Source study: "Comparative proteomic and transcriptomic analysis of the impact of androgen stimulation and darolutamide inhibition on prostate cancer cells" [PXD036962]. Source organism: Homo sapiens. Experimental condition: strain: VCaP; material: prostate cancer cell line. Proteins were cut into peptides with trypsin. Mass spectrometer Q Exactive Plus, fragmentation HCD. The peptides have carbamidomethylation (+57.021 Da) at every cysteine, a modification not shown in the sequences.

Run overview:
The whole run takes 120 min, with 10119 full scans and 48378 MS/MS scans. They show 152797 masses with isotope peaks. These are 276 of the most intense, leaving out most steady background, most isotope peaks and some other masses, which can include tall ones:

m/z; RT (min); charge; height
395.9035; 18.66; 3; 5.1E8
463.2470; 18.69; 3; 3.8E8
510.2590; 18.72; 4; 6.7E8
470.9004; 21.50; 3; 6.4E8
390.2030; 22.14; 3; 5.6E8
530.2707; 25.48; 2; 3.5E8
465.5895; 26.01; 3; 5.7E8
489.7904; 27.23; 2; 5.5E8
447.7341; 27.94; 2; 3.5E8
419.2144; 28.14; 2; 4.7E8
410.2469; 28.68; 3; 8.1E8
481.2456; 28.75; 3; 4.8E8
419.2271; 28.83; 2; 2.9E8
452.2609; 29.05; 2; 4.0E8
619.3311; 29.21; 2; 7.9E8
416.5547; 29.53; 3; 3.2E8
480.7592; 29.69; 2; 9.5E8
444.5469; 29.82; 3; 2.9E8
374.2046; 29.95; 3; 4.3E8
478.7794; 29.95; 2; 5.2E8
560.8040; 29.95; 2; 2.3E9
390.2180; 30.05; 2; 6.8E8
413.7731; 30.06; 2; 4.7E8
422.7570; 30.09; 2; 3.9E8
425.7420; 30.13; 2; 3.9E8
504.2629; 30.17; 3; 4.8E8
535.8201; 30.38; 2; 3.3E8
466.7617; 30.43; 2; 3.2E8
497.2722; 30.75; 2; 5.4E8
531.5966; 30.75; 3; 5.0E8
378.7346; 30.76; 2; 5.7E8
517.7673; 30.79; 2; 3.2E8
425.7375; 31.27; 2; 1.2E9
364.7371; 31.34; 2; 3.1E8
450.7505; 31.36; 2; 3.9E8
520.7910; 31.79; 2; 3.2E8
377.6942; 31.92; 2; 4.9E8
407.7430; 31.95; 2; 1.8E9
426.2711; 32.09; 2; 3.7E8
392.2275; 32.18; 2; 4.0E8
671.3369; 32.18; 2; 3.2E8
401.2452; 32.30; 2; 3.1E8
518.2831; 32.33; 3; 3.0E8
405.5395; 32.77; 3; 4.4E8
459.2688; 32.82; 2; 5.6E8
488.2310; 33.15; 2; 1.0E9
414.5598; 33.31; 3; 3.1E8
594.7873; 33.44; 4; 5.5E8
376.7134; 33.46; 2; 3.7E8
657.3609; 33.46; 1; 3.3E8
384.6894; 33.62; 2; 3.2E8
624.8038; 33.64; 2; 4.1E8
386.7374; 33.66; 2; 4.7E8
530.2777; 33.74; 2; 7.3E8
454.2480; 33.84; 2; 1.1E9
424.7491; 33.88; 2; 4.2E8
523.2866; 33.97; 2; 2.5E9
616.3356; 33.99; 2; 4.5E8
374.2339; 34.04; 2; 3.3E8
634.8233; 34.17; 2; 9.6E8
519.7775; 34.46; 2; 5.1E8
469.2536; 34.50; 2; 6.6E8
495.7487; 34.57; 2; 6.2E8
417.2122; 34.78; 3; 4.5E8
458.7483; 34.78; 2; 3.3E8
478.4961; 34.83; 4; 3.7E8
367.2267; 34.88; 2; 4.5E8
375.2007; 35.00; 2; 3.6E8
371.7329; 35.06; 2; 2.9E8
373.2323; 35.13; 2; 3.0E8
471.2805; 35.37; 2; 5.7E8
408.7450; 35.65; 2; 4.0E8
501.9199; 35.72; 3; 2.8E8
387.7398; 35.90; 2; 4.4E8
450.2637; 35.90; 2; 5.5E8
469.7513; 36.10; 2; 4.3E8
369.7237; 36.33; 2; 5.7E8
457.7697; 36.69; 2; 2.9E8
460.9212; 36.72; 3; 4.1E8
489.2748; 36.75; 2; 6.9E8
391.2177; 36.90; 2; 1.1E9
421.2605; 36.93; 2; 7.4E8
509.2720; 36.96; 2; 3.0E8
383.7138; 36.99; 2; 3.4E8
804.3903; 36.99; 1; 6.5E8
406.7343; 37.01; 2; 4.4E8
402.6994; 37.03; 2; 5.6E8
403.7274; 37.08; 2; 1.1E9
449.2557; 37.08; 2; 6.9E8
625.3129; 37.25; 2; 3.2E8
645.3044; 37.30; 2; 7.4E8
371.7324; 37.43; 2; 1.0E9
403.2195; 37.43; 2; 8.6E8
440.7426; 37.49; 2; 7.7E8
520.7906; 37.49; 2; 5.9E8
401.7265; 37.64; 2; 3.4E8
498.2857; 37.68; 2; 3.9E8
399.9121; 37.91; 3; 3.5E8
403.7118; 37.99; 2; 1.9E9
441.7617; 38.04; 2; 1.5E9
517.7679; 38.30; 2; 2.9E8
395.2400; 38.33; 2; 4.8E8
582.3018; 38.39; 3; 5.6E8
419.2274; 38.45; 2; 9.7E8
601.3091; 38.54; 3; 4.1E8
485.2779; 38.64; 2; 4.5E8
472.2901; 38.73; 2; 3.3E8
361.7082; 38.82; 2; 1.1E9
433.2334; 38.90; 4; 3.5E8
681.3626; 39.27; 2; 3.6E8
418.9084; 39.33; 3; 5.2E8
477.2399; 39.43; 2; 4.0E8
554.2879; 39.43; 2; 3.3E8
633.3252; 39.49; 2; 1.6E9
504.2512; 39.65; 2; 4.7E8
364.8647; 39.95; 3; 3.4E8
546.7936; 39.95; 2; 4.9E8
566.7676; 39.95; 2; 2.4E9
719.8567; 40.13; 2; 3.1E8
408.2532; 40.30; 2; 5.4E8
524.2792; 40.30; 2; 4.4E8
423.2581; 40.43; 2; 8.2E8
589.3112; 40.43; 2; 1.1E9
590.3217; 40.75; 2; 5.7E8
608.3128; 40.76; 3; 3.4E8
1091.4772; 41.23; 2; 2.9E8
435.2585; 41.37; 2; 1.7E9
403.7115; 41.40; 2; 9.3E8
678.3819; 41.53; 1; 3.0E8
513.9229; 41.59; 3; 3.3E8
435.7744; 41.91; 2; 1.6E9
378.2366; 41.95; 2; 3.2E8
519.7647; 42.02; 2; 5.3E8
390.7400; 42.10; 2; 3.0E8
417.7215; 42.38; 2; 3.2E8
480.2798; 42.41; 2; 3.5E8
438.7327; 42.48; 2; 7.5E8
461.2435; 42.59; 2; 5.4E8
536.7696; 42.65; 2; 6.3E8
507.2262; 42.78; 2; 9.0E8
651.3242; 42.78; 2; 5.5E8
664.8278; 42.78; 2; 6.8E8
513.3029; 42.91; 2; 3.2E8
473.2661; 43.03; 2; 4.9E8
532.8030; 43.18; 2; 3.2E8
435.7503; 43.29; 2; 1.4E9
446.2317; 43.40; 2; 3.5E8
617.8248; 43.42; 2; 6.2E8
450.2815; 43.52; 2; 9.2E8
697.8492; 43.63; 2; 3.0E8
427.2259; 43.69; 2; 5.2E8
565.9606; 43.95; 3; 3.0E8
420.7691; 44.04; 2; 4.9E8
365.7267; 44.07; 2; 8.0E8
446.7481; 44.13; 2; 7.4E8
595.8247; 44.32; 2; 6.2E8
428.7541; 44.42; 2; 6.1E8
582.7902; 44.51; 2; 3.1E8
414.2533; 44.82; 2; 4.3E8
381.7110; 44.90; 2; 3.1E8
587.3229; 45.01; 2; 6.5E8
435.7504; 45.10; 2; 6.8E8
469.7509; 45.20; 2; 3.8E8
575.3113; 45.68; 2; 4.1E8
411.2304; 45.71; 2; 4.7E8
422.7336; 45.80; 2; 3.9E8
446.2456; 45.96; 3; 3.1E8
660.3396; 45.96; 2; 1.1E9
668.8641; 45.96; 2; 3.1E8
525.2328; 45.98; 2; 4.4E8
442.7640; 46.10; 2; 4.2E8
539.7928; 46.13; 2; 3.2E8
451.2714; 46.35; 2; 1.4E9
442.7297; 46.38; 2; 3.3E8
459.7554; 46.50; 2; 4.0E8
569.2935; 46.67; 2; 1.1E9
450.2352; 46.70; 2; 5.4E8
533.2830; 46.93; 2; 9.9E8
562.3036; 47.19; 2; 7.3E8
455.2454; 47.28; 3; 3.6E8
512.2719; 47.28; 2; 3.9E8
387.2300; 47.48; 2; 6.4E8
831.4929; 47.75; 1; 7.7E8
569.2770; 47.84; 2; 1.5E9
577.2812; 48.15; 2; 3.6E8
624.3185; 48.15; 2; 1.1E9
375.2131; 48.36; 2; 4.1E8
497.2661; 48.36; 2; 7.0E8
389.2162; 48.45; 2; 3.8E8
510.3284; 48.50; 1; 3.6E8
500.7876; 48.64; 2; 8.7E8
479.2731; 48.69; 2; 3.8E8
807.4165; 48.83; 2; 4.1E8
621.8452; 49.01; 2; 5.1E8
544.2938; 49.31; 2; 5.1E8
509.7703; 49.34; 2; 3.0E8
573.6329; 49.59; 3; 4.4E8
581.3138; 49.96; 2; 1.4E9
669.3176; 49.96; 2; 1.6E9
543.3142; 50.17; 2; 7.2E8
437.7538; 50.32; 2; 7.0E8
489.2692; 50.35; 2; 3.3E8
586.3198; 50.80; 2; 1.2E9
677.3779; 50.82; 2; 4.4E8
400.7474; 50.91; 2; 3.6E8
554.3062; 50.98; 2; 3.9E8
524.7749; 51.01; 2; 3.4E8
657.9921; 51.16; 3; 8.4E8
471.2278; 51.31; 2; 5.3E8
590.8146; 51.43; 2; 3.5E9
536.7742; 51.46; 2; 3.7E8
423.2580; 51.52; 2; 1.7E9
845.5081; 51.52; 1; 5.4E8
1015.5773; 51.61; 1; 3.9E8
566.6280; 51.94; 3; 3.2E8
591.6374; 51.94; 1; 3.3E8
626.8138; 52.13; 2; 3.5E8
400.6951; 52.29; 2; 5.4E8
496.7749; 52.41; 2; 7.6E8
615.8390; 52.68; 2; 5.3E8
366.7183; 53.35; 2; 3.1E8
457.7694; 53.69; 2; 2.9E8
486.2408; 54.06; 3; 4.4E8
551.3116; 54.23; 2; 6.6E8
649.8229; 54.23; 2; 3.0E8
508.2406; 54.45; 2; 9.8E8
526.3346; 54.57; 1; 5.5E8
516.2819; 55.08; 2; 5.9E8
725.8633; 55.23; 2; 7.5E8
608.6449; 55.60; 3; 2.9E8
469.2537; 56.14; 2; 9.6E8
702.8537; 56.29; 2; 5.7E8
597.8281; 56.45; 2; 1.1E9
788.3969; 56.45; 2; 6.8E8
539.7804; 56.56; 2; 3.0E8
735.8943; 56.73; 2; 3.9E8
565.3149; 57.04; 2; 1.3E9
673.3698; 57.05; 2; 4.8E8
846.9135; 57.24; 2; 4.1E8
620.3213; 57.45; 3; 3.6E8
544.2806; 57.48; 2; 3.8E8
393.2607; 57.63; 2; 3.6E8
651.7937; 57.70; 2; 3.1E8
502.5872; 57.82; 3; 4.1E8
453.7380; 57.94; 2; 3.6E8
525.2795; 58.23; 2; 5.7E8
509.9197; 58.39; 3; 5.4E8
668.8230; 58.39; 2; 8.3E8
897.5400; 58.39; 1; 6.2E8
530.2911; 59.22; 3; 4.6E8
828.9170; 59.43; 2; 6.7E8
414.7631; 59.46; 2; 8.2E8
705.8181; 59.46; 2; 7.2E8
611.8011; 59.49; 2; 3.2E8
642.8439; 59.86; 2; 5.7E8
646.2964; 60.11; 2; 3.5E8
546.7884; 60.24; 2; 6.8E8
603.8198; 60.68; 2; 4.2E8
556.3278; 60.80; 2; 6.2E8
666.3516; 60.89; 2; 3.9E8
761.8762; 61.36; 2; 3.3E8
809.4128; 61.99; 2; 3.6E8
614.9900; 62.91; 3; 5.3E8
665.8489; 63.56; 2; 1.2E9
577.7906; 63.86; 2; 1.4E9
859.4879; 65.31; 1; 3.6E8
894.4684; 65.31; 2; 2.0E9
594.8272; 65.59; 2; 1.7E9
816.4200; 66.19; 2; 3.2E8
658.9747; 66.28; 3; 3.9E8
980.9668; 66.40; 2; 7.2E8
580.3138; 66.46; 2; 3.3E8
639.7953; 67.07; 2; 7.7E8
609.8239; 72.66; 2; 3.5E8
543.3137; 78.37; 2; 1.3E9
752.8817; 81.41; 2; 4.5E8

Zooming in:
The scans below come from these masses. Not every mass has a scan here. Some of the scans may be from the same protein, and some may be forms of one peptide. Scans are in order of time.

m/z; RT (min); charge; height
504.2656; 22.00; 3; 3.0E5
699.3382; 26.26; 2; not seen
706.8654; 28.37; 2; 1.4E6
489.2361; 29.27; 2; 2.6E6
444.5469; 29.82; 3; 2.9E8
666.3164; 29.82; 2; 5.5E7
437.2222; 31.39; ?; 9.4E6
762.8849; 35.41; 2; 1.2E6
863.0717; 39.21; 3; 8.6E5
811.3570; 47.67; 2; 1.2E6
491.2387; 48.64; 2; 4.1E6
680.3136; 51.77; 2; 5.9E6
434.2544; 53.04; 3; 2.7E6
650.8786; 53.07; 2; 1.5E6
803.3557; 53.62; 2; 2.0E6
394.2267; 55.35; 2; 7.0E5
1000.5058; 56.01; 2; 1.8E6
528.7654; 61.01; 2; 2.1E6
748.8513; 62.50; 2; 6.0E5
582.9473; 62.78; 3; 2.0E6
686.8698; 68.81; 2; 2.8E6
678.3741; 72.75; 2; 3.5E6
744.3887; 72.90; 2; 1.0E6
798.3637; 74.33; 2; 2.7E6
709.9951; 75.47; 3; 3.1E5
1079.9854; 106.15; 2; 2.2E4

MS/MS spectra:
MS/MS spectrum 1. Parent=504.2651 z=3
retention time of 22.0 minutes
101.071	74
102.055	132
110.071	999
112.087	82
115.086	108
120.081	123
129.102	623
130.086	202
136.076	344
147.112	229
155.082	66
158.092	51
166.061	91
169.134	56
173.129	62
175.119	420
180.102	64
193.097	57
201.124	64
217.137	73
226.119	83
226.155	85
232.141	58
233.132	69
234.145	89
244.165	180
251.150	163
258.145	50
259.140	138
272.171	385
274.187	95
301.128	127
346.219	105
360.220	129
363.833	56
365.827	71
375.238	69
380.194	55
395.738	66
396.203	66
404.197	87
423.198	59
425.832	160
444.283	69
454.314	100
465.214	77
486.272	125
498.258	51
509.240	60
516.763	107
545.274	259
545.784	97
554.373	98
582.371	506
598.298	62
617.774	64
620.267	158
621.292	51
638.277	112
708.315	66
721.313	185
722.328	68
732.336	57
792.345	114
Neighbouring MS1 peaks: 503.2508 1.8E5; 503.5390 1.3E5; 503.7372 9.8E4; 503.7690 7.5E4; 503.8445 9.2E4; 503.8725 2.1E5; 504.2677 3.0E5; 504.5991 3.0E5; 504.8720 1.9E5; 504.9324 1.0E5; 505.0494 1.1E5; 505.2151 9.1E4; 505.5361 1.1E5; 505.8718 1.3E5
Ions assigned:
147.112 → y1 +K
244.165 → y2 +P
404.197 → y3 +C
620.267 → y5 +SE
721.313 → y6 +T
792.345 → y7 +A
465.214 → y8(2+) +H
621.292 → y11(2+) +LAQ
454.314 → b4
582.371 → b5 +Q
360.220 → b6(2+) +H
395.738 → b7(2+) +A
129.102 → y1-H2O
130.086 → y1-NH3
226.155 → y2-H2O
545.784 → b10-NH3(2+)
554.373 → a5
498.258 → precursor-H2O(3+)
101.071 → Q immonium
102.055 → E immonium
110.071 → H immonium
112.087 → R-NH3 immonium
Best match: RLLAQHATSECPK, 0.99
Source protein: TNF receptor-associated factor 4 (TRAF4, Q9BUZ4)

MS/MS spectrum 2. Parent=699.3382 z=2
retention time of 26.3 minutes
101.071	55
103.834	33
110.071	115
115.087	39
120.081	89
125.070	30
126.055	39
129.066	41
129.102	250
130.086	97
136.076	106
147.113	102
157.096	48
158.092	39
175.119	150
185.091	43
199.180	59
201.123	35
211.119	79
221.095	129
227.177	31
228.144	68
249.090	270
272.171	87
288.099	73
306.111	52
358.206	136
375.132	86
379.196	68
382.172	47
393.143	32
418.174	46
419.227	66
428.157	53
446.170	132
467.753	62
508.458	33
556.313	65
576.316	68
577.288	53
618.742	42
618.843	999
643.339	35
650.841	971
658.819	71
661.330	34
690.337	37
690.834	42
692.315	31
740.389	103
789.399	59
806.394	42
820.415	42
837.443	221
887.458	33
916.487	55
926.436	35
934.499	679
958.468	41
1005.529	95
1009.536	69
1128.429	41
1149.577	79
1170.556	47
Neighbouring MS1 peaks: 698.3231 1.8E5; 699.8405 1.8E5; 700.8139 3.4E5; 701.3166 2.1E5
Ions assigned:
147.113 → y1 +K
358.206 → y3 +PN
556.313 → y5 +PT
643.339 → y6 +S
740.389 → y7 +P
837.443 → y8 +P
419.227 → y8(2+)
934.499 → y9 +P
467.753 → y9(2+)
1005.529 → y10 +A
1149.577 → y12 +GS
249.090 → b2 +M(+15.99)T
306.111 → b3 +G
393.143 → b4 +S
129.102 → y1-H2O
130.086 → y1-NH3
820.415 → y8-NH3
916.487 → y9-H2O
185.091 → b2-CH4SO
288.099 → b3-H2O
375.132 → b4-H2O
446.170 → b5-H2O
221.095 → a2
690.337 → precursor-H2O(2+)
690.834 → precursor-NH3(2+)
379.196 → internal-PPPS
Best match: M(+15.99)TGSAPPPSPTPNK, 0.99
Source protein: Zinc finger MYM-type protein 2 (ZMYM2, Q9UBW7)

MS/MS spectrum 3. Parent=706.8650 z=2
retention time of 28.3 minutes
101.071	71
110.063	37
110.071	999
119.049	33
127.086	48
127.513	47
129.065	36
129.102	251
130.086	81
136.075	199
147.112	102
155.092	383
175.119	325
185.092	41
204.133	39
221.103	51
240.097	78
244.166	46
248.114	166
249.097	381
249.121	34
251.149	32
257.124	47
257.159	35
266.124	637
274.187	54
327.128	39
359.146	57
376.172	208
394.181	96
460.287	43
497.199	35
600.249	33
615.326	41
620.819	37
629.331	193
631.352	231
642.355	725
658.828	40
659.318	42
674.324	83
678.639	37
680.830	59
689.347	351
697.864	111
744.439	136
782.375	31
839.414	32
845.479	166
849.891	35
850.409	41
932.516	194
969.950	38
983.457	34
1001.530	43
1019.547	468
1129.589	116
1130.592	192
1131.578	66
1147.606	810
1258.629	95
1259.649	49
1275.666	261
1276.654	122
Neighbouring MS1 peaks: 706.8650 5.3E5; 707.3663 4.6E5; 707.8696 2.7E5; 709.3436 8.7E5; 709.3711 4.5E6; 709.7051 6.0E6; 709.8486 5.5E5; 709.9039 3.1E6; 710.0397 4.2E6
Ions assigned:
175.119 → y1 +R
274.187 → y2 +V
460.287 → y4 +SV
631.352 → y6 +GN
744.439 → y7 +L
845.479 → y8 +T
932.516 → y9 +S
1019.547 → y10 +S
1147.606 → y11 +Q
1275.666 → y12 +Q
266.124 → b2 +HQ
394.181 → b3 +Q
782.375 → b7
257.159 → y2-NH3
1001.530 → y10-H2O
1129.589 → y11-H2O
1130.592 → y11-NH3
1258.629 → y12-NH3
629.331 → y12-H2O(2+)
248.114 → b2-H2O
249.097 → b2-NH3
376.172 → b3-H2O
697.864 → precursor-H2O(2+)
257.124 → internal-QQ
101.071 → Q immonium
110.071 → H immonium
Best match: HQQSSTLGNSVVR, 0.99
Source protein: Dedicator of cytokinesis protein 9 (DOCK9, Q9BZ29)

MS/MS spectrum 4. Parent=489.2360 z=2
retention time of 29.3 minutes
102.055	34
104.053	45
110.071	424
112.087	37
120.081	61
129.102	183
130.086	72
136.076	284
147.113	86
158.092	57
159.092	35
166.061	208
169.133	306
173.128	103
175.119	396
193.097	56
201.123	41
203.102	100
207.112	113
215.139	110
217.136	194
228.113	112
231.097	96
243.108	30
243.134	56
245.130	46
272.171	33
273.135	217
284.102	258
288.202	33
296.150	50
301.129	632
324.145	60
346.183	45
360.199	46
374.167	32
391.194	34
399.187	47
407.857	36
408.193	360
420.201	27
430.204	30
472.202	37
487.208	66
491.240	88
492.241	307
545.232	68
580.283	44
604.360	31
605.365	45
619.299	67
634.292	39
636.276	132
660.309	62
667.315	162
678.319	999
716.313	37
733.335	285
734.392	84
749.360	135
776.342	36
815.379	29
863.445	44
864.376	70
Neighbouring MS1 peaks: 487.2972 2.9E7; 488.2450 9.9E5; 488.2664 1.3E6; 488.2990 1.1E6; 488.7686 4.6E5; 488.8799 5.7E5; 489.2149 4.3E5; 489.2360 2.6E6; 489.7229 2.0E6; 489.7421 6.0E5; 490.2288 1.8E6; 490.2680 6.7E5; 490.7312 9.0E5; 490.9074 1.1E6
Ions assigned:
175.119 → y1 +R
360.199 → y3 +NA
491.240 → y4 +M
619.299 → y5 +Q
733.335 → y6 +N
864.376 → y7 +M
245.130 → b2 +LM
158.092 → y1-NH3
716.313 → y6-NH3
217.136 → a2
104.053 → M immonium
112.087 → R-NH3 immonium
Best match: LMNQMNAR, 0.99
Source protein: Hydroxysteroid dehydrogenase-like protein 2 (HSDL2, Q6YN16)

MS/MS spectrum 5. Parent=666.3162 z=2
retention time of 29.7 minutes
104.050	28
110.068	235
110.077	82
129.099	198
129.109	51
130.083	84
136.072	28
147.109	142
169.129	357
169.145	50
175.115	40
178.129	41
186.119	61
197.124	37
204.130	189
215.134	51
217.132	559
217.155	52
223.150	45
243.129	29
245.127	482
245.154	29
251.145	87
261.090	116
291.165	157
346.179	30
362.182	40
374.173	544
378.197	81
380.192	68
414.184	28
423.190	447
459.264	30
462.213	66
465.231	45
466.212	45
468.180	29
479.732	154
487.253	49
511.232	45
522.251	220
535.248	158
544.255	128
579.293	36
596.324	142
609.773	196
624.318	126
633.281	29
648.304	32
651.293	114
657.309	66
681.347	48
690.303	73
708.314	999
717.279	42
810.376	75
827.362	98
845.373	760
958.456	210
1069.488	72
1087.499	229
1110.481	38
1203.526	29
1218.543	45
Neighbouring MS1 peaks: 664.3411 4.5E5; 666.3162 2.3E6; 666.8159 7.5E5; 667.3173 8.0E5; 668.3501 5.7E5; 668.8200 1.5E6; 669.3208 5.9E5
Ions assigned:
291.165 → y3 +SGK
378.197 → y4 +S
465.231 → y5 +S
522.251 → y6 +G
651.293 → y7 +E
708.314 → y8 +G
845.373 → y9 +H
423.190 → y9(2+)
958.456 → y10 +L
479.732 → y10(2+)
1087.499 → y11 +E
544.255 → y11(2+)
1218.543 → y12 +M
609.773 → y12(2+)
374.173 → b3 +LME
487.253 → b4 +L
624.318 → b5 +H
810.376 → b7 +GE
633.281 → y7-H2O
690.303 → y8-H2O
827.362 → y9-H2O
414.184 → y9-H2O(2+)
1069.488 → y11-H2O
535.248 → y11-H2O(2+)
1110.481 → b11-H2O
346.179 → a3
459.264 → a4
596.324 → a5
657.309 → precursor-H2O(2+)
261.090 → internal-ME
362.182 → internal-ELH-H2O
380.192 → internal-ELH
511.232 → internal-MELH
104.050 → M immonium
Best match: LMELHGEGSSSGK, 0.99
Source protein: Small ribosomal subunit protein eS1 (RPS3A, P61247)

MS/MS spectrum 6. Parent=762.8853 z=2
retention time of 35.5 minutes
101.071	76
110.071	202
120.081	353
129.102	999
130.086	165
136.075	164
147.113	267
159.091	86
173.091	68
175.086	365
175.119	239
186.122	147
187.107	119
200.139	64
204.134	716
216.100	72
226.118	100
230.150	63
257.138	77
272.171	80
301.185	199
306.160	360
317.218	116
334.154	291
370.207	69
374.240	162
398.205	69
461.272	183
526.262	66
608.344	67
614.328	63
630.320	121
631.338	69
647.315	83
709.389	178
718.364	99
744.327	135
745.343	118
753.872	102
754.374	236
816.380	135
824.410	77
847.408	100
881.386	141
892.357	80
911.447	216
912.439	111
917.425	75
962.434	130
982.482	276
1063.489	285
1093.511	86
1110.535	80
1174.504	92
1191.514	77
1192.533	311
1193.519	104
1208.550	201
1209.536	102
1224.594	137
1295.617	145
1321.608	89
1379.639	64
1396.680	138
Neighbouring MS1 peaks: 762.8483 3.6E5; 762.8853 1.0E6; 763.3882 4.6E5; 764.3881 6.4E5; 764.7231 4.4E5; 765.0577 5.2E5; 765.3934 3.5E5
Ions assigned:
147.113 → y1 +K
204.134 → y2 +G
317.218 → y3 +I
374.240 → y4 +G
461.272 → y5 +S
608.344 → y6 +F
709.389 → y7 +T
824.410 → y8 +D
911.447 → y9 +S
982.482 → y10 +A
1110.535 → y11 +Q
1224.594 → y12 +N
1295.617 → y13 +A
1396.680 → y14 +T
230.150 → b2 +KT
301.185 → b3 +A
614.328 → b6 +NQA
816.380 → b8 +SD
917.425 → b9 +T
1208.550 → b12 +FSG
129.102 → y1-H2O
130.086 → y1-NH3
186.122 → y2-H2O
187.107 → y2-NH3
1093.511 → y11-NH3
1379.639 → y14-NH3
398.205 → b4-NH3
526.262 → b5-NH3
1191.514 → b12-NH3
753.872 → precursor-H2O(2+)
754.374 → precursor-NH3(2+)
173.091 → internal-TA
101.071 → Q immonium
120.081 → F immonium
Best match: KTANQASDTFSGIGK, 0.99
Source protein: Adipogenesis regulatory factor (ADIRF, Q15847)

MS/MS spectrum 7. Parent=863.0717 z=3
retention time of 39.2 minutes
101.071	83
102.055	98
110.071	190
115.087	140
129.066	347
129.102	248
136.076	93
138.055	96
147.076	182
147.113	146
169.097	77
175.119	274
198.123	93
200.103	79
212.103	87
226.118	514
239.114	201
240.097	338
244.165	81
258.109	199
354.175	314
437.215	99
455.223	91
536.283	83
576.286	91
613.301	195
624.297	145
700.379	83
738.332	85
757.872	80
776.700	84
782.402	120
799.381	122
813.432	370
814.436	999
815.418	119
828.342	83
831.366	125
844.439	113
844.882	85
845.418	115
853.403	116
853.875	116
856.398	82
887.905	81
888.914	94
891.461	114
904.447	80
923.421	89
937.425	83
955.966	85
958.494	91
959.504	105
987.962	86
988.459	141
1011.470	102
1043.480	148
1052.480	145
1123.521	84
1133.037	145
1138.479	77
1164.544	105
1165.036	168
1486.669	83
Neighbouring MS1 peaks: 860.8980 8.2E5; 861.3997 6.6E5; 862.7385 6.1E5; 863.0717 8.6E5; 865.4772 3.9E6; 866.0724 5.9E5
Ions assigned:
147.113 → y1 +K
1138.479 → y10
738.332 → y13(2+) +HSL
831.366 → y15(2+) +AD
887.905 → y16(2+) +I
937.425 → y17(2+) +V
987.962 → y18(2+) +T
1164.544 → y21(2+) +PQQ
776.700 → y21(3+)
258.109 → b2 +EQ
624.297 → b11(2+)
129.102 → y1-H2O
955.966 → y18-CH4SO(2+)
1043.480 → y19-NH3(2+)
240.097 → b2-H2O
102.055 → a1
856.398 → precursor-H2O(3+)
354.175 → internal-QPQ
437.215 → internal-IADH
455.223 → internal-PQQT
101.071 → Q immonium
110.071 → H immonium
988.459 → y18(2+) M+1
1165.036 → y21(2+) M+1
Best match: EQPQQTVIADHSLSASHM(+15.99)ETTMK as its M+2 isotope, 0.55 or EQPQQTVIADHSLSASHMETTM(+15.99)K as its M+2 isotope, 0.25 or EQPQQ(+0.98)TVIADHSLSASHM(+15.99)ETTMK as its M+1 isotope, 0.05
Source protein: THO complex subunit 5 (THOC5, Q13769)

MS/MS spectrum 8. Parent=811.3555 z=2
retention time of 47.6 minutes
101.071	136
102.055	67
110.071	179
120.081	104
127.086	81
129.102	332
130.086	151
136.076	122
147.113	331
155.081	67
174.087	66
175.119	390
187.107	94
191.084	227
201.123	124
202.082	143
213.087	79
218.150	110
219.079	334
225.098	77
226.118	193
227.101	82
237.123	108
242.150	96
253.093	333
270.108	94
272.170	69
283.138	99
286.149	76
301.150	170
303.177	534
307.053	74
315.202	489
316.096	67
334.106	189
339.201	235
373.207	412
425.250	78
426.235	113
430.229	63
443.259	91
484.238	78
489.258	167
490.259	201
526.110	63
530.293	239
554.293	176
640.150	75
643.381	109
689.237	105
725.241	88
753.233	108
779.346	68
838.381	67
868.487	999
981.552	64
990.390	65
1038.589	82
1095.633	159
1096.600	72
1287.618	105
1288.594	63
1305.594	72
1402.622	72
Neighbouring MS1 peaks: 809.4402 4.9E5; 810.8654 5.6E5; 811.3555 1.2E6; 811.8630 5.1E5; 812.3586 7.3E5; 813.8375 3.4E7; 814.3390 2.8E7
Ions assigned:
147.113 → y1 +K
373.207 → y3 +PE
253.093 → b2 +DH
990.390 → b8
129.102 → y1-H2O
130.086 → y1-NH3
484.238 → y4-NH3
225.098 → a2
101.071 → Q immonium
102.055 → E immonium
110.071 → H immonium
120.081 → F immonium
Best match: DHM(+15.99)QDSFLMQPEK, 0.80 or DHMQDSFLM(+15.99)QPEK, 0.10
These differ only in where the modification sits.
Source protein: Zinc finger MYM-type protein 2 (ZMYM2, Q9UBW7)

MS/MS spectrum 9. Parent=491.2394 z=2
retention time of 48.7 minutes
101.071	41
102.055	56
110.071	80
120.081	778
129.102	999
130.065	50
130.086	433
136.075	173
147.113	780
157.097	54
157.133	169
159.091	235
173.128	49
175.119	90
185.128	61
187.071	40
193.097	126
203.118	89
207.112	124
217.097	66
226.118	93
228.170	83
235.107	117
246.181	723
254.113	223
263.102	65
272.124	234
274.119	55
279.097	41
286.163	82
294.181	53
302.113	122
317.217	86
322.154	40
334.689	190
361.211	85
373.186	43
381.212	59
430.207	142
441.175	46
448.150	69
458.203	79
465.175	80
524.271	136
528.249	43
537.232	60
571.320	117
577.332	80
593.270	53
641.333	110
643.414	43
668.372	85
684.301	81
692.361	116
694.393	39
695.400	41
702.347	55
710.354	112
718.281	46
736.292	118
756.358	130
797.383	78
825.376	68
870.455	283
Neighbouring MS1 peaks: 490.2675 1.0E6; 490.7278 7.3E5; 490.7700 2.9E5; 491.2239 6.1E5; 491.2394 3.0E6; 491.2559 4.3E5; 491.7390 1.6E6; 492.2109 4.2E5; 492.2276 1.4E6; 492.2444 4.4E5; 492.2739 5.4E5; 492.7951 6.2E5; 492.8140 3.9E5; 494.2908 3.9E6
Ions assigned:
147.113 → y1 +K
246.181 → y2 +V
361.211 → y3 +D
524.271 → y4 +Y
710.354 → y5 +W
825.376 → y6 +D
157.097 → b1 +(+27.99)-K
272.124 → b2 +D
458.203 → b3 +W
736.292 → b5 +YD
130.086 → y1-NH3
228.170 → y2-H2O
254.113 → b2-H2O
441.175 → b3-NH3
718.281 → b5-H2O
129.102 → a1
430.207 → a3
274.119 → internal-DW-CO
279.097 → internal-YD
302.113 → internal-DW
465.175 → internal-DWY
136.075 → Y immonium
159.091 → W immonium
Best match: (+27.99)-KDWYDVK, 0.90
Source protein: Small ribosomal subunit protein eS1 (RPS3A, P61247)

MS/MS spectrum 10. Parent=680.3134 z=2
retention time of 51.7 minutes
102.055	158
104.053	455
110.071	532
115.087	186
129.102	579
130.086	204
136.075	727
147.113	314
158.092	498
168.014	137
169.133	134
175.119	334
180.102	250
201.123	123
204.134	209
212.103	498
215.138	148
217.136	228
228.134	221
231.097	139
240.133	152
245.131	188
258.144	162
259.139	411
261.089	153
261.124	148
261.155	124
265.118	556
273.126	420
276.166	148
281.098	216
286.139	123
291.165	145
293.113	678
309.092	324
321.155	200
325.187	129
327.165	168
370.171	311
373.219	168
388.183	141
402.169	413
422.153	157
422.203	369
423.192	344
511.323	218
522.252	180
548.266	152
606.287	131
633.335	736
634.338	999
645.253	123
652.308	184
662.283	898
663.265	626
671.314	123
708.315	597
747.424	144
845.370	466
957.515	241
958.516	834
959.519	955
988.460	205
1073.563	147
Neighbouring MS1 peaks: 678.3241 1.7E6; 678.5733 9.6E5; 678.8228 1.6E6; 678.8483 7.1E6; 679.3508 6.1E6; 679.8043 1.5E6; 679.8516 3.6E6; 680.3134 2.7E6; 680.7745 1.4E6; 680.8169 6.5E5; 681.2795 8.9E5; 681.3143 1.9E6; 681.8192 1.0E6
Against scan 5, the neutral mass is about 27.99 Da heavier. Recurring here: scan 5's y3, y6, y8, y9 and y9(2+). Moved by the same mass: that scan's b3 to 402.169, b5 to 652.308.
Ions assigned:
147.113 → y1 +K
204.134 → y2 +G
291.165 → y3 +S
522.252 → y6 +GSS
708.315 → y8 +GE
845.370 → y9 +H
423.192 → y9(2+)
273.126 → b2 +(+27.99)-LM
402.169 → b3 +E
652.308 → b5 +LH
129.102 → y1-H2O
130.086 → y1-NH3
245.131 → a2
671.314 → precursor-H2O(2+)
102.055 → E immonium
104.053 → M immonium
110.071 → H immonium
Best match: (+27.99)-LMELHGEGSSSGK, 0.85 or another sequence or form, 0.15
Source protein: Small ribosomal subunit protein eS1 (RPS3A, P61247)

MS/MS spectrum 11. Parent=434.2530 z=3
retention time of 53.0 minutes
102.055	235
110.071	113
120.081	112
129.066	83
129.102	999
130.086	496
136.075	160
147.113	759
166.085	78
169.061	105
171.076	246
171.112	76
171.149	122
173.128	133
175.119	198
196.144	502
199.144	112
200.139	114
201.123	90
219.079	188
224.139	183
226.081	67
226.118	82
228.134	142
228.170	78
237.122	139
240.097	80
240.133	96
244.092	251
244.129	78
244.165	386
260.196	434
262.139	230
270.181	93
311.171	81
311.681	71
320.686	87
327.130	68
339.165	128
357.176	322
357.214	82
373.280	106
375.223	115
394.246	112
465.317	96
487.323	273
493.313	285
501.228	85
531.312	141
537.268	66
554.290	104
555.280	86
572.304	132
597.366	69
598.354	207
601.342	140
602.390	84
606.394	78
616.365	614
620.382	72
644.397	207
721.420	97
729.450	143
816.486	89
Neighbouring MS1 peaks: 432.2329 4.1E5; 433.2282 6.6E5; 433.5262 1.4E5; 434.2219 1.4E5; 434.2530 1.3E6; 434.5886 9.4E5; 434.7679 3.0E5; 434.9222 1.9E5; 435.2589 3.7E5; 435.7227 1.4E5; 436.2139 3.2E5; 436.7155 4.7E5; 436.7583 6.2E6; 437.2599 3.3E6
Ions assigned:
147.113 → y1 +K
260.196 → y2 +I
373.280 → y3 +L
487.323 → y4 +N
244.165 → y4(2+)
616.365 → y5 +E
729.450 → y6 +L
816.486 → y7 +S
601.342 → y10(2+) +KEQ
228.170 → b2 +VK
357.214 → b3 +E
572.304 → b5 +QS
129.102 → y1-H2O
130.086 → y1-NH3
598.354 → y5-H2O
554.290 → b5-H2O
555.280 → b5-NH3
339.165 → internal-LEN-H2O
357.176 → internal-LEN
102.055 → E immonium
Best match: VKEQSLENLIK, 0.99
Source protein: Diphthine methyl ester synthase (DPH5, Q9H2P9)

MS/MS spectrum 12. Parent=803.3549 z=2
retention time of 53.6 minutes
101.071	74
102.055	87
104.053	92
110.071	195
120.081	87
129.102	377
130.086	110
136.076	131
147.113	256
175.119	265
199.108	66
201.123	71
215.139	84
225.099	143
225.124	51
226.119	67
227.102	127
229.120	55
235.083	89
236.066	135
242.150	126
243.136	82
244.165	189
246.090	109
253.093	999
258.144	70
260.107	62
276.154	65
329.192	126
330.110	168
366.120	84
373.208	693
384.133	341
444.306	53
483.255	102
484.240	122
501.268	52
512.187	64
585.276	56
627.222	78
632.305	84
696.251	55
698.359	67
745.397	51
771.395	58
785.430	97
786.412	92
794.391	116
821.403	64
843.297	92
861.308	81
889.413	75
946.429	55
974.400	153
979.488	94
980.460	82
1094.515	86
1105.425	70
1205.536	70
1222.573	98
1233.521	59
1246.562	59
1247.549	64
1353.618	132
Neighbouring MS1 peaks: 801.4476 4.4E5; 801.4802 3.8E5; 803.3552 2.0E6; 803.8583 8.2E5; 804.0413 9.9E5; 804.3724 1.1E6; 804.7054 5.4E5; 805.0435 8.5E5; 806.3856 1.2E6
Ions assigned:
147.113 → y1 +K
276.154 → y2 +E
373.208 → y3 +P
501.268 → y4 +Q
632.305 → y5 +M
745.397 → y6 +L
979.488 → y8 +SF
1094.515 → y9 +D
1222.573 → y10 +Q
1353.618 → y11 +M
253.093 → b2 +DH
384.133 → b3 +M
512.187 → b4 +Q
627.222 → b5 +D
861.308 → b7 +SF
974.400 → b8 +L
129.102 → y1-H2O
130.086 → y1-NH3
258.144 → y2-H2O
483.255 → y4-H2O
484.240 → y4-NH3
1205.536 → y10-NH3
235.083 → b2-H2O
366.120 → b3-H2O
843.297 → b7-H2O
225.099 → a2
199.108 → internal-PE-CO
226.119 → internal-QP
227.102 → internal-PE
260.107 → internal-MQ
101.071 → Q immonium
102.055 → E immonium
104.053 → M immonium
110.071 → H immonium
120.081 → F immonium
Best match: DHMQDSFLMQPEK, 0.99
Source protein: Zinc finger MYM-type protein 2 (ZMYM2, Q9UBW7)

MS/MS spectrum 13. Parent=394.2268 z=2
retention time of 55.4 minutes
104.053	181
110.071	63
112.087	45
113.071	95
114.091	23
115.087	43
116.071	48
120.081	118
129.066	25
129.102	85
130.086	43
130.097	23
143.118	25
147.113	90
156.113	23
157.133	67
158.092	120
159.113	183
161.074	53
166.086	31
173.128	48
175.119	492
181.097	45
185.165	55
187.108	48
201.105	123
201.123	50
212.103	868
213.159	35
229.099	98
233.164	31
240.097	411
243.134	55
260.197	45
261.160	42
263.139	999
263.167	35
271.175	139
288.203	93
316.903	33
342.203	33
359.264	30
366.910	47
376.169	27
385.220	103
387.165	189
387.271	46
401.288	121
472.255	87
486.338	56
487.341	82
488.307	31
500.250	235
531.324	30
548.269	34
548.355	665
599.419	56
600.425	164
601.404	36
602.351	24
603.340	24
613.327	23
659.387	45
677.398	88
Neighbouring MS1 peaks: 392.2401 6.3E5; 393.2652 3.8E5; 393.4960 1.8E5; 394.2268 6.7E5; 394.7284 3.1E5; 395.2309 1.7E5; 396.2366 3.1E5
Ions assigned:
175.119 → y1 +R
288.203 → y2 +L
401.288 → y3 +L
548.355 → y4 +F
659.387 → y5 +E(-18.01)
129.066 → b2 +GA
240.097 → b3 +E(-18.01)
387.165 → b4 +F
500.250 → b5 +L
613.327 → b6 +L
158.092 → y1-NH3
271.175 → y2-NH3
531.324 → y4-NH3
212.103 → a3
472.255 → a5
385.220 → precursor-H2O(2+)
233.164 → internal-FL-CO
261.160 → internal-FL
112.087 → R-NH3 immonium
120.081 → F immonium
Best match: GAE(-18.01)FLLR, 0.80 or another sequence or form, 0.20
Source protein: Voltage-dependent calcium channel gamma-6 subunit (CACNG6, Q9BXT2), if the peptide is right

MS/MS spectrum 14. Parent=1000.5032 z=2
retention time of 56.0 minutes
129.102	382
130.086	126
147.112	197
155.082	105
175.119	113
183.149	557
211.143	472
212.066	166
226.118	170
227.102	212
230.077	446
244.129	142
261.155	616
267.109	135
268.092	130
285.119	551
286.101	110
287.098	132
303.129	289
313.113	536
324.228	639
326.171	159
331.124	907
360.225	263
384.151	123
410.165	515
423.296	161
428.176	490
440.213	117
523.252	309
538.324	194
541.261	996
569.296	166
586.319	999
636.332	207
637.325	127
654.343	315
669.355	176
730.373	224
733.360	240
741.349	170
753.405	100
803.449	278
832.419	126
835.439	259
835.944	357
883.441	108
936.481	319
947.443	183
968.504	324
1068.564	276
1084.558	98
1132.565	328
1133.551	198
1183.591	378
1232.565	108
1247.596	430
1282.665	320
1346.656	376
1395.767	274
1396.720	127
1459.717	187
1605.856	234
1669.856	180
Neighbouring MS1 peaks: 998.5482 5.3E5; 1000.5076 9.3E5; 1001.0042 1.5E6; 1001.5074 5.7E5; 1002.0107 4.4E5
Ions assigned:
147.112 → y1 +K
261.155 → y2 +N
360.225 → y3 +V
586.319 → y5 +PE
733.360 → y6 +M(+15.99)
832.419 → y7 +V
947.443 → y8 +D
1132.565 → y10 +GK
1247.596 → y11 +D
1346.656 → y12 +V
730.373 → y13(2+) +L
835.439 → y15(2+) +PI
230.077 → b2 +(+27.99)-SN
331.124 → b3 +T
428.176 → b4 +P
541.261 → b5 +I
654.343 → b6 +L
753.405 → b7 +V
129.102 → y1-H2O
130.086 → y1-NH3
244.129 → y2-NH3
569.296 → y5-NH3
669.355 → y6-CH4SO
1068.564 → y10-CH4SO
1183.591 → y11-CH4SO
1282.665 → y12-CH4SO
803.449 → y15-CH4SO(2+)
212.066 → b2-H2O
313.113 → b3-H2O
410.165 → b4-H2O
523.252 → b5-H2O
636.332 → b6-H2O
637.325 → b6-NH3
303.129 → a3
968.504 → precursor-CH4SO(2+)
183.149 → internal-PI-CO
211.143 → internal-PI
227.102 → internal-PE
324.228 → internal-PIL
326.171 → internal-PEV
423.296 → internal-PILV
440.213 → internal-PEVN
538.324 → internal-PILVD
835.944 → y15(2+) M+1
Best match: (+27.99)-SNTPILVDGKDVM(+15.99)PEVNK, 0.90
Source protein: Glucose-6-phosphate isomerase (GPI, P06744)

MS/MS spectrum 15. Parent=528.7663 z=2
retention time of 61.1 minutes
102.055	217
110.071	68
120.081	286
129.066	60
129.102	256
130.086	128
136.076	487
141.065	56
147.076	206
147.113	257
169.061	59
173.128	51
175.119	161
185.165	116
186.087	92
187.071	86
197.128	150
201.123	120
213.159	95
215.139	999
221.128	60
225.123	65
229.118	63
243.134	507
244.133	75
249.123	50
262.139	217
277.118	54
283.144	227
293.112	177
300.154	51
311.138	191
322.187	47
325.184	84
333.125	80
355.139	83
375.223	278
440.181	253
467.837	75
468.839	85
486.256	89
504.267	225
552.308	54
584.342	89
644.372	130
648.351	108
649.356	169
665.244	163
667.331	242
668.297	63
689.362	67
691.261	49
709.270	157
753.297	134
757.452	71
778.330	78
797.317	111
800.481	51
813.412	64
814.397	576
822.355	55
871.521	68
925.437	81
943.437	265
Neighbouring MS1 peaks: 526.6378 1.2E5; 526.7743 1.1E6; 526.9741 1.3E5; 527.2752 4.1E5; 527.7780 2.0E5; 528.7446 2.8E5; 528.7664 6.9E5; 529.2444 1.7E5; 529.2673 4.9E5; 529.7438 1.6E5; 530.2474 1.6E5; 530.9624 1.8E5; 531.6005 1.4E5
Ions assigned:
147.113 → y1 +K
262.139 → y2 +D
375.223 → y3 +L
504.267 → y4 +E
667.331 → y5 +Y
814.397 → y6 +F
943.437 → y7 +E
243.134 → b2 +IE
129.102 → y1-H2O
130.086 → y1-NH3
486.256 → y4-H2O
925.437 → y7-H2O
225.123 → b2-H2O
215.139 → a2
201.123 → internal-LD-CO
229.118 → internal-LD
249.123 → internal-EF-CO
277.118 → internal-EF
283.144 → internal-FY-CO
293.112 → internal-YE
311.138 → internal-FY
440.181 → internal-EFY
102.055 → E immonium
120.081 → F immonium
136.076 → Y immonium
Best match: IEFYELDK, 0.99
Source protein: Phosphomannomutase 2 (PMM2, O15305)

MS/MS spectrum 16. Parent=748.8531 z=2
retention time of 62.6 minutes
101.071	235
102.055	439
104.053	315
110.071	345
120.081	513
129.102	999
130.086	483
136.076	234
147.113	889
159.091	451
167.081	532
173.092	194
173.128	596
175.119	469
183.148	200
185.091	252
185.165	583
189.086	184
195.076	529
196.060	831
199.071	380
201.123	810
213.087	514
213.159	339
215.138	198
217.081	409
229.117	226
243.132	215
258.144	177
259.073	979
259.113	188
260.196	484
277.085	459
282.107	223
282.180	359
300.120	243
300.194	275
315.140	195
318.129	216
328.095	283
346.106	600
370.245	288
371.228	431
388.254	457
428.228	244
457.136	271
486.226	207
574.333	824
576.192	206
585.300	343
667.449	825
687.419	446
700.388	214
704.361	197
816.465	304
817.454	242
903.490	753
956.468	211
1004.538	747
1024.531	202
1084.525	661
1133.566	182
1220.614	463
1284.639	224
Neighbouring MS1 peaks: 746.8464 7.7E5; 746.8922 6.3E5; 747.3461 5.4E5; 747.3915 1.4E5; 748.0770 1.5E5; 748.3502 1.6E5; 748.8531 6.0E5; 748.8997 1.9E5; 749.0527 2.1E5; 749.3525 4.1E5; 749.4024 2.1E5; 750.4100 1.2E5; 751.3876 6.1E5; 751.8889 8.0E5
Ions assigned:
147.113 → y1 +K
260.196 → y2 +I
388.254 → y3 +Q
574.333 → y4 +W
687.419 → y5 +L
816.465 → y6 +E
903.490 → y7 +S
1004.538 → y8 +T
1220.614 → y10 +SE
277.085 → b2 +EM(+15.99)
129.102 → y1-H2O
130.086 → y1-NH3
370.245 → y3-H2O
371.228 → y3-NH3
213.087 → b2-CH4SO
259.073 → b2-H2O
300.120 → b3-CH4SO
346.106 → b3-H2O
576.192 → b5-H2O
102.055 → a1
318.129 → internal-SET
428.228 → internal-LWQ
101.071 → Q immonium
104.053 → M immonium
159.091 → W immonium
Best match: EM(+15.99)SETSELWQIK, 0.99
Source protein: Anaphase-promoting complex subunit 1 (ANAPC1, Q9H1A4)

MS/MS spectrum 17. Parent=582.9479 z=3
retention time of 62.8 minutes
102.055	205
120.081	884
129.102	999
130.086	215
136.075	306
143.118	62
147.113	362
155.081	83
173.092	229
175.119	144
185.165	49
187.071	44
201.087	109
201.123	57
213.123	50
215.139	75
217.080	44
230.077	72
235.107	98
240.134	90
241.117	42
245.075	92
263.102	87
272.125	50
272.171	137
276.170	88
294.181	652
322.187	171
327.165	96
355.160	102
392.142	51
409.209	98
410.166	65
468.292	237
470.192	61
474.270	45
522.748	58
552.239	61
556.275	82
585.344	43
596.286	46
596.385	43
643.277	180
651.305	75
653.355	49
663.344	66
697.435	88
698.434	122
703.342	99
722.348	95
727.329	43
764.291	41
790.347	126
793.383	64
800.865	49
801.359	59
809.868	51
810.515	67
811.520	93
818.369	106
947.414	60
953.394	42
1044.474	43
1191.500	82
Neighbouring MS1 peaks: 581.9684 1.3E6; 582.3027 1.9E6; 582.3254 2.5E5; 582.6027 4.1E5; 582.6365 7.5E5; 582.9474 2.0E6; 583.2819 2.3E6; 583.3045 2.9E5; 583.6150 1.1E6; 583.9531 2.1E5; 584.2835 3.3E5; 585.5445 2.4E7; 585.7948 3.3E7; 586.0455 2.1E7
Ions assigned:
147.113 → y1 +K
294.181 → y2 +F
409.209 → y3 +D
556.275 → y4 +F
703.342 → y5 +F
818.369 → y6 +D
947.414 → y7 +E
1191.500 → y9 +DE
809.868 → y13(2+)
1044.474 → b9
522.748 → b9(2+)
596.286 → b10(2+) +F
727.329 → b12(2+) +FD
800.865 → b13(2+) +F
129.102 → y1-H2O
130.086 → y1-NH3
276.170 → y2-H2O
801.359 → y6-NH3
240.134 → b2-H2O
241.117 → b2-NH3
653.355 → b6-H2O
392.142 → internal-EDF
102.055 → E immonium
120.081 → F immonium
Best match: KEGLKDEEDFFDFK, 0.99
Source protein: PHD finger protein 20-like protein 1 (PHF20L1, A8MW92)
Probable co-eluting peptide: AEDNFEDIITKPPVR [z=3] - y1 175.119, b2 201.087, y4 468.292, y5 596.385, y6 697.435, y7 810.515

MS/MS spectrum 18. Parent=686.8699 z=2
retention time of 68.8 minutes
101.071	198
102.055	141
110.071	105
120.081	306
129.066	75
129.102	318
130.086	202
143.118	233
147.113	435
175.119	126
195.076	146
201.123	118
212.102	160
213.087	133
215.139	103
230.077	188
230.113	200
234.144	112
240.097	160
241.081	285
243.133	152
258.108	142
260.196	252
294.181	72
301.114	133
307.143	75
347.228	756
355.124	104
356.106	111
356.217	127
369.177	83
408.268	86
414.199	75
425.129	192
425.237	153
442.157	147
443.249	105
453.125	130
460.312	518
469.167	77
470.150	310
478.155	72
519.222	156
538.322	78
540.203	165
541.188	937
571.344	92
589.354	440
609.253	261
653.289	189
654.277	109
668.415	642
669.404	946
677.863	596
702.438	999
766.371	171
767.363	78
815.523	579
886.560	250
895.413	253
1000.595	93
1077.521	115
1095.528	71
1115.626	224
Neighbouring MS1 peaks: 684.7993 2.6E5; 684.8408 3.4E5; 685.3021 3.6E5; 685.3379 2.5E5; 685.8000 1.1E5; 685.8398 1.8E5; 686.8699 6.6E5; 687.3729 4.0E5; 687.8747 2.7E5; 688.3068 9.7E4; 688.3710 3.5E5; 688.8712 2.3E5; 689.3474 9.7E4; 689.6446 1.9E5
Ions assigned:
147.113 → y1 +K
260.196 → y2 +L
347.228 → y3 +S
460.312 → y4 +I
589.354 → y5 +E
702.438 → y6 +I
815.523 → y7 +I
408.268 → y7(2+)
886.560 → y8 +A
1000.595 → y9 +N
1115.626 → y10 +D
258.108 → b2 +QE
129.102 → y1-H2O
130.086 → y1-NH3
571.344 → y5-H2O
240.097 → b2-H2O
241.081 → b2-NH3
355.124 → b3-H2O
356.106 → b3-NH3
469.167 → b4-H2O
470.150 → b4-NH3
540.203 → b5-H2O
541.188 → b5-NH3
653.289 → b6-H2O
654.277 → b6-NH3
766.371 → b7-H2O
895.413 → b8-H2O
1095.528 → b10-H2O
101.071 → a1
230.113 → a2
677.863 → precursor-H2O(2+)
201.123 → internal-IS
215.139 → internal-IE-CO
230.077 → internal-DN
243.133 → internal-IE
301.114 → internal-DNA
356.217 → internal-IIE
414.199 → internal-DNAI
443.249 → internal-IEIS
102.055 → E immonium
Best match: QEDNAIIEISLK, 0.99
Source protein: Tetratricopeptide repeat protein 19, mitochondrial (TTC19, Q6DKK2)

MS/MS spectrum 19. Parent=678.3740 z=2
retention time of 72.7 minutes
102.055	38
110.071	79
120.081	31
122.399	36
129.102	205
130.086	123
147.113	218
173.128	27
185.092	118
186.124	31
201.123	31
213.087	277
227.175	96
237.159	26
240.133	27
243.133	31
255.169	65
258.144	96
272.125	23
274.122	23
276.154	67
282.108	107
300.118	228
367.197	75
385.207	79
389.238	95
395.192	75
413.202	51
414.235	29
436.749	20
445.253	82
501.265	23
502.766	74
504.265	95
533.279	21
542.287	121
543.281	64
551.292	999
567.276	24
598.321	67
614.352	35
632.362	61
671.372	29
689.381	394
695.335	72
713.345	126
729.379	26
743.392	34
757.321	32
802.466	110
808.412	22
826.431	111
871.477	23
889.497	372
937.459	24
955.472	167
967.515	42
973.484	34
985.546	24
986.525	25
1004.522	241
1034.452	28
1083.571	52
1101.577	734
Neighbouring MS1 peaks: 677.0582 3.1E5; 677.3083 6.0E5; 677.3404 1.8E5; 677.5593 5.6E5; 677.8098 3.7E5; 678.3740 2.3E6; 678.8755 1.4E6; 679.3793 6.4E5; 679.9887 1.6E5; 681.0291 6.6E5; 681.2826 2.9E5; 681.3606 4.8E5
Ions assigned:
147.113 → y1 +K
276.154 → y2 +E
389.238 → y3 +I
504.265 → y4 +D
632.362 → y5 +K
689.381 → y6 +G
802.466 → y7 +I
889.497 → y8 +S
445.253 → y8(2+)
1004.522 → y9 +D
502.766 → y9(2+)
1101.577 → y10 +P
551.292 → y10(2+)
255.169 → b2 +(+27.99)-LI
967.515 → b9
129.102 → y1-H2O
130.086 → y1-NH3
258.144 → y2-H2O
614.352 → y5-H2O
671.372 → y6-H2O
1083.571 → y10-H2O
542.287 → y10-H2O(2+)
237.159 → b2-H2O
227.175 → a2
173.128 → internal-SI-CO
185.092 → internal-PD-CO
186.124 → internal-GK
201.123 → internal-SI
213.087 → internal-PD
243.133 → internal-IE
282.108 → internal-PDS-H2O
300.118 → internal-PDS
413.202 → internal-IPDS
414.235 → internal-IGKD
598.321 → internal-PDSIGK
102.055 → E immonium
Best match: (+27.99)-LIPDSIGKDIEK, 0.80 or another sequence or form, 0.20
Source protein: Small ribosomal subunit protein eS1 (RPS3A, P61247), if the peptide is right

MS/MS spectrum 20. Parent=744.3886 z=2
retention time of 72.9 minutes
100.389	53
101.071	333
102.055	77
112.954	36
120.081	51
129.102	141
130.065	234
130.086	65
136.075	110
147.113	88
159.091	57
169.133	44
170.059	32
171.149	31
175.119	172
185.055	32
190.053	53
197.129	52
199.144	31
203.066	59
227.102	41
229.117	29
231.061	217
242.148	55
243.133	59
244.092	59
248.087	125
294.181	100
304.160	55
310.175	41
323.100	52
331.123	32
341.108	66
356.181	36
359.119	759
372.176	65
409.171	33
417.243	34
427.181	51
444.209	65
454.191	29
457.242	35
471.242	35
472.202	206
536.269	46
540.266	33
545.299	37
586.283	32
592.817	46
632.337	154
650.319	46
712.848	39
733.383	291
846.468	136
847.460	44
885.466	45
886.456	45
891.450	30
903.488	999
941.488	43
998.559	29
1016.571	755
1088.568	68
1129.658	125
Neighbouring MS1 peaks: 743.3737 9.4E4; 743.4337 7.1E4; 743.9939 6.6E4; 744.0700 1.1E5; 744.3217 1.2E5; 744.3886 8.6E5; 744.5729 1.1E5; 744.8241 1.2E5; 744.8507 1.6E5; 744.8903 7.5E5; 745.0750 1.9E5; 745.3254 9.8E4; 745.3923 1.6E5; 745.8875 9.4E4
Ions assigned:
175.119 → y1 +R
304.160 → y2 +E
417.243 → y3 +L
545.299 → y4 +Q
632.337 → y5 +S
733.383 → y6 +T
846.468 → y7 +L
903.488 → y8 +G
1016.571 → y9 +L
1129.658 → y10 +I
231.061 → b2 +DD
359.119 → b3 +Q
472.202 → b4 +I
886.456 → y8-NH3
998.559 → y9-H2O
341.108 → b3-H2O
454.191 → b4-H2O
203.066 → a2
331.123 → a3
444.209 → a4
242.148 → internal-QI
243.133 → internal-LE
244.092 → internal-DQ
101.071 → Q immonium
102.055 → E immonium
Best match: DDQILGLTSQLER, 0.99
Source protein: TBC1 domain family member 2B (TBC1D2B, Q9UPU7)

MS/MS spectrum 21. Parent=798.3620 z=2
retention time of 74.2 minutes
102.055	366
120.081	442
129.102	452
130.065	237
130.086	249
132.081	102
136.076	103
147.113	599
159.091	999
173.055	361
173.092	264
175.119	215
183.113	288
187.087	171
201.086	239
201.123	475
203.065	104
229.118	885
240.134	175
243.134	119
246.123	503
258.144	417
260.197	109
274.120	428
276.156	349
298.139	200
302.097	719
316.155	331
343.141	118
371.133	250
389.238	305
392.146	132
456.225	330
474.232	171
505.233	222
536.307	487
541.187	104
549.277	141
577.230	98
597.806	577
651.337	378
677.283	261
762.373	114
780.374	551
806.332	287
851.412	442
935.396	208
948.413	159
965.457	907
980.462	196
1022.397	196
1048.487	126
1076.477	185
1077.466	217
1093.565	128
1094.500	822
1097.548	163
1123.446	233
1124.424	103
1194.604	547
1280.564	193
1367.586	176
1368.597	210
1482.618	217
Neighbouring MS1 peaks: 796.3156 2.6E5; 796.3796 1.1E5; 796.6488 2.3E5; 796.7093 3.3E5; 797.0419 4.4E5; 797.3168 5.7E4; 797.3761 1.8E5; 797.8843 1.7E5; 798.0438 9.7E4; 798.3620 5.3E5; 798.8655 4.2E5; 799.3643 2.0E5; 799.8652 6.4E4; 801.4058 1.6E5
Ions assigned:
147.113 → y1 +K
276.156 → y2 +E
389.238 → y3 +L
536.307 → y4 +F
651.337 → y5 +D
780.374 → y6 +E
851.412 → y7 +A
965.457 → y8 +N
1094.500 → y9 +E
1280.564 → y10 +W
1482.618 → y12 +DS
229.118 → b2 +ID
316.155 → b3 +S
129.102 → y1-H2O
130.086 → y1-NH3
258.144 → y2-H2O
762.373 → y6-H2O
474.232 → y8-H2O(2+)
1076.477 → y9-H2O
1077.466 → y9-NH3
298.139 → b3-H2O
201.123 → a2
173.092 → internal-AE-CO
201.086 → internal-AE
203.065 → internal-DS
243.134 → internal-LE
246.123 → internal-SW-CO
274.120 → internal-SW
392.146 → internal-EDF
102.055 → E immonium
120.081 → F immonium
159.091 → W immonium
Best match: IDSWENAEDFLEK, 0.99
Source protein: Nucleolar GTP-binding protein 2 (GNL2, Q13823)

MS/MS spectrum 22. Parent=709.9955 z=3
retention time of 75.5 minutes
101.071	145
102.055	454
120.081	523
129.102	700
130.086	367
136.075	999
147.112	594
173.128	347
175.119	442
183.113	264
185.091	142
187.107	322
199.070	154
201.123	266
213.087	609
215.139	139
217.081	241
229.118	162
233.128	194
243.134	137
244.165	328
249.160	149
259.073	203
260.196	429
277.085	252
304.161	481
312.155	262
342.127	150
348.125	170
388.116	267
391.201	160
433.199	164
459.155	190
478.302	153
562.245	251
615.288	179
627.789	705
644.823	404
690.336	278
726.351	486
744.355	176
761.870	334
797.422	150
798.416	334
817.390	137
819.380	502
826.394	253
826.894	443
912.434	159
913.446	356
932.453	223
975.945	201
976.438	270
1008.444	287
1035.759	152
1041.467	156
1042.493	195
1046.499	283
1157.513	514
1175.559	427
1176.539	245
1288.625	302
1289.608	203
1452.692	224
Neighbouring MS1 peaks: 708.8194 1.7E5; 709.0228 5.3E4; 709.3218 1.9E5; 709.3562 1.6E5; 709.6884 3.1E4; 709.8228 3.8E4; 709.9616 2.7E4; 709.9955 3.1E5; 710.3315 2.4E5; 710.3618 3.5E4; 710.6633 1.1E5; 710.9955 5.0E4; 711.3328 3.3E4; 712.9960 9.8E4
Ions assigned:
175.119 → y1 +R
304.161 → y2 +E
433.199 → y3 +E
562.245 → y4 +E
690.336 → y5 +K
819.380 → y6 +E
932.453 → y7 +I
1046.499 → y8 +N
1175.559 → y9 +E
1288.625 → y10 +L
644.823 → y10(2+)
726.351 → y11(2+) +Y
761.870 → y12(2+) +A
826.394 → y13(2+) +E
201.123 → b2 +LS
817.390 → y13-H2O(2+)
183.113 → b2-H2O
312.155 → b3-H2O
173.128 → a2
102.055 → E immonium
136.075 → Y immonium
826.894 → y13(2+) M+1
Best match: LSEM(+15.99)EAYLENIEKEEER, 0.99
Source protein: U3 small nucleolar ribonucleoprotein protein MPP10 (MPHOSPH10, O00566)

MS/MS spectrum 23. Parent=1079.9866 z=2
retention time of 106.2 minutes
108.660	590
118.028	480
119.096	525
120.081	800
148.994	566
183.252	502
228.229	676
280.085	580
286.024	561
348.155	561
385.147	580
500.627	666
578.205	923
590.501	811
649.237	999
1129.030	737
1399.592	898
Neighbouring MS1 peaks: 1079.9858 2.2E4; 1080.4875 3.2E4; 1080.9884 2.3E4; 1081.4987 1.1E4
Ions assigned: none
Best match: no peptide assigned

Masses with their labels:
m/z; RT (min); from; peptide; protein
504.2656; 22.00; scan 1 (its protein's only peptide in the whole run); RLLAQHATSECPK; TRAF4 (rests on one peptide)
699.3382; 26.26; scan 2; M(+15.99)TGSAPPPSPTPNK; ZMYM2
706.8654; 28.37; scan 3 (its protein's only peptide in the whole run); HQQSSTLGNSVVR; DOCK9 (rests on one peptide)
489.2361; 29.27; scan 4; LMNQMNAR; HSDL2
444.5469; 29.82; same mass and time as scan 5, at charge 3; LMELHGEGSSSGK; RPS3A
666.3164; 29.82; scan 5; LMELHGEGSSSGK; RPS3A
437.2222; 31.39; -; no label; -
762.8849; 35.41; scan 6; KTANQASDTFSGIGK; ADIRF
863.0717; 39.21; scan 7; EQPQQTVIADHSLSASHM(+15.99)ETTMK as its M+2 isotope (modification uncertain); THOC5
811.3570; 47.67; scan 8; DHM(+15.99)QDSFLMQPEK (site uncertain); ZMYM2
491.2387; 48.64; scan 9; (+27.99)-KDWYDVK; RPS3A
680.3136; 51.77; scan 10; (+27.99)-LMELHGEGSSSGK; RPS3A
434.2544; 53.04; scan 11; VKEQSLENLIK; DPH5
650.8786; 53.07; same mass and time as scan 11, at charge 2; VKEQSLENLIK; DPH5
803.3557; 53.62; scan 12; DHMQDSFLMQPEK; ZMYM2
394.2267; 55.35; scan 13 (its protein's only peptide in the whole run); GAE(-18.01)FLLR (uncertain); CACNG6, if the peptide is right (rests on one peptide)
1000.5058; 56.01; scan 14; (+27.99)-SNTPILVDGKDVM(+15.99)PEVNK; GPI
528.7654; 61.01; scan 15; IEFYELDK; PMM2
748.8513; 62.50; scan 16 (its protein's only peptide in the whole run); EM(+15.99)SETSELWQIK; ANAPC1 (rests on one peptide)
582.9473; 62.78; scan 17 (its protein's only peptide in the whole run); KEGLKDEEDFFDFK; PHF20L1 (rests on one peptide)
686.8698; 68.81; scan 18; QEDNAIIEISLK; TTC19
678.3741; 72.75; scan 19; (+27.99)-LIPDSIGKDIEK (uncertain); RPS3A, if the peptide is right
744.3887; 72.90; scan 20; DDQILGLTSQLER; TBC1D2B
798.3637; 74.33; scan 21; IDSWENAEDFLEK; GNL2
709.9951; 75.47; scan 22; LSEM(+15.99)EAYLENIEKEEER; MPHOSPH10
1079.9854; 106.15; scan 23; no label; -

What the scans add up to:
- Scans 2, 8 and 12: 2 peptides of Zinc finger MYM-type protein 2 (ZMYM2, Q9UBW7). These scans cover residues 517-529 and 830-843 of its 1377 residues.
- Scans 5, 9 and 10: 2 peptides of Small ribosomal subunit protein eS1 (RPS3A, P61247). These scans cover residues 28-34 and 228-240 of its 264 residues. Scan 19 may belong here too.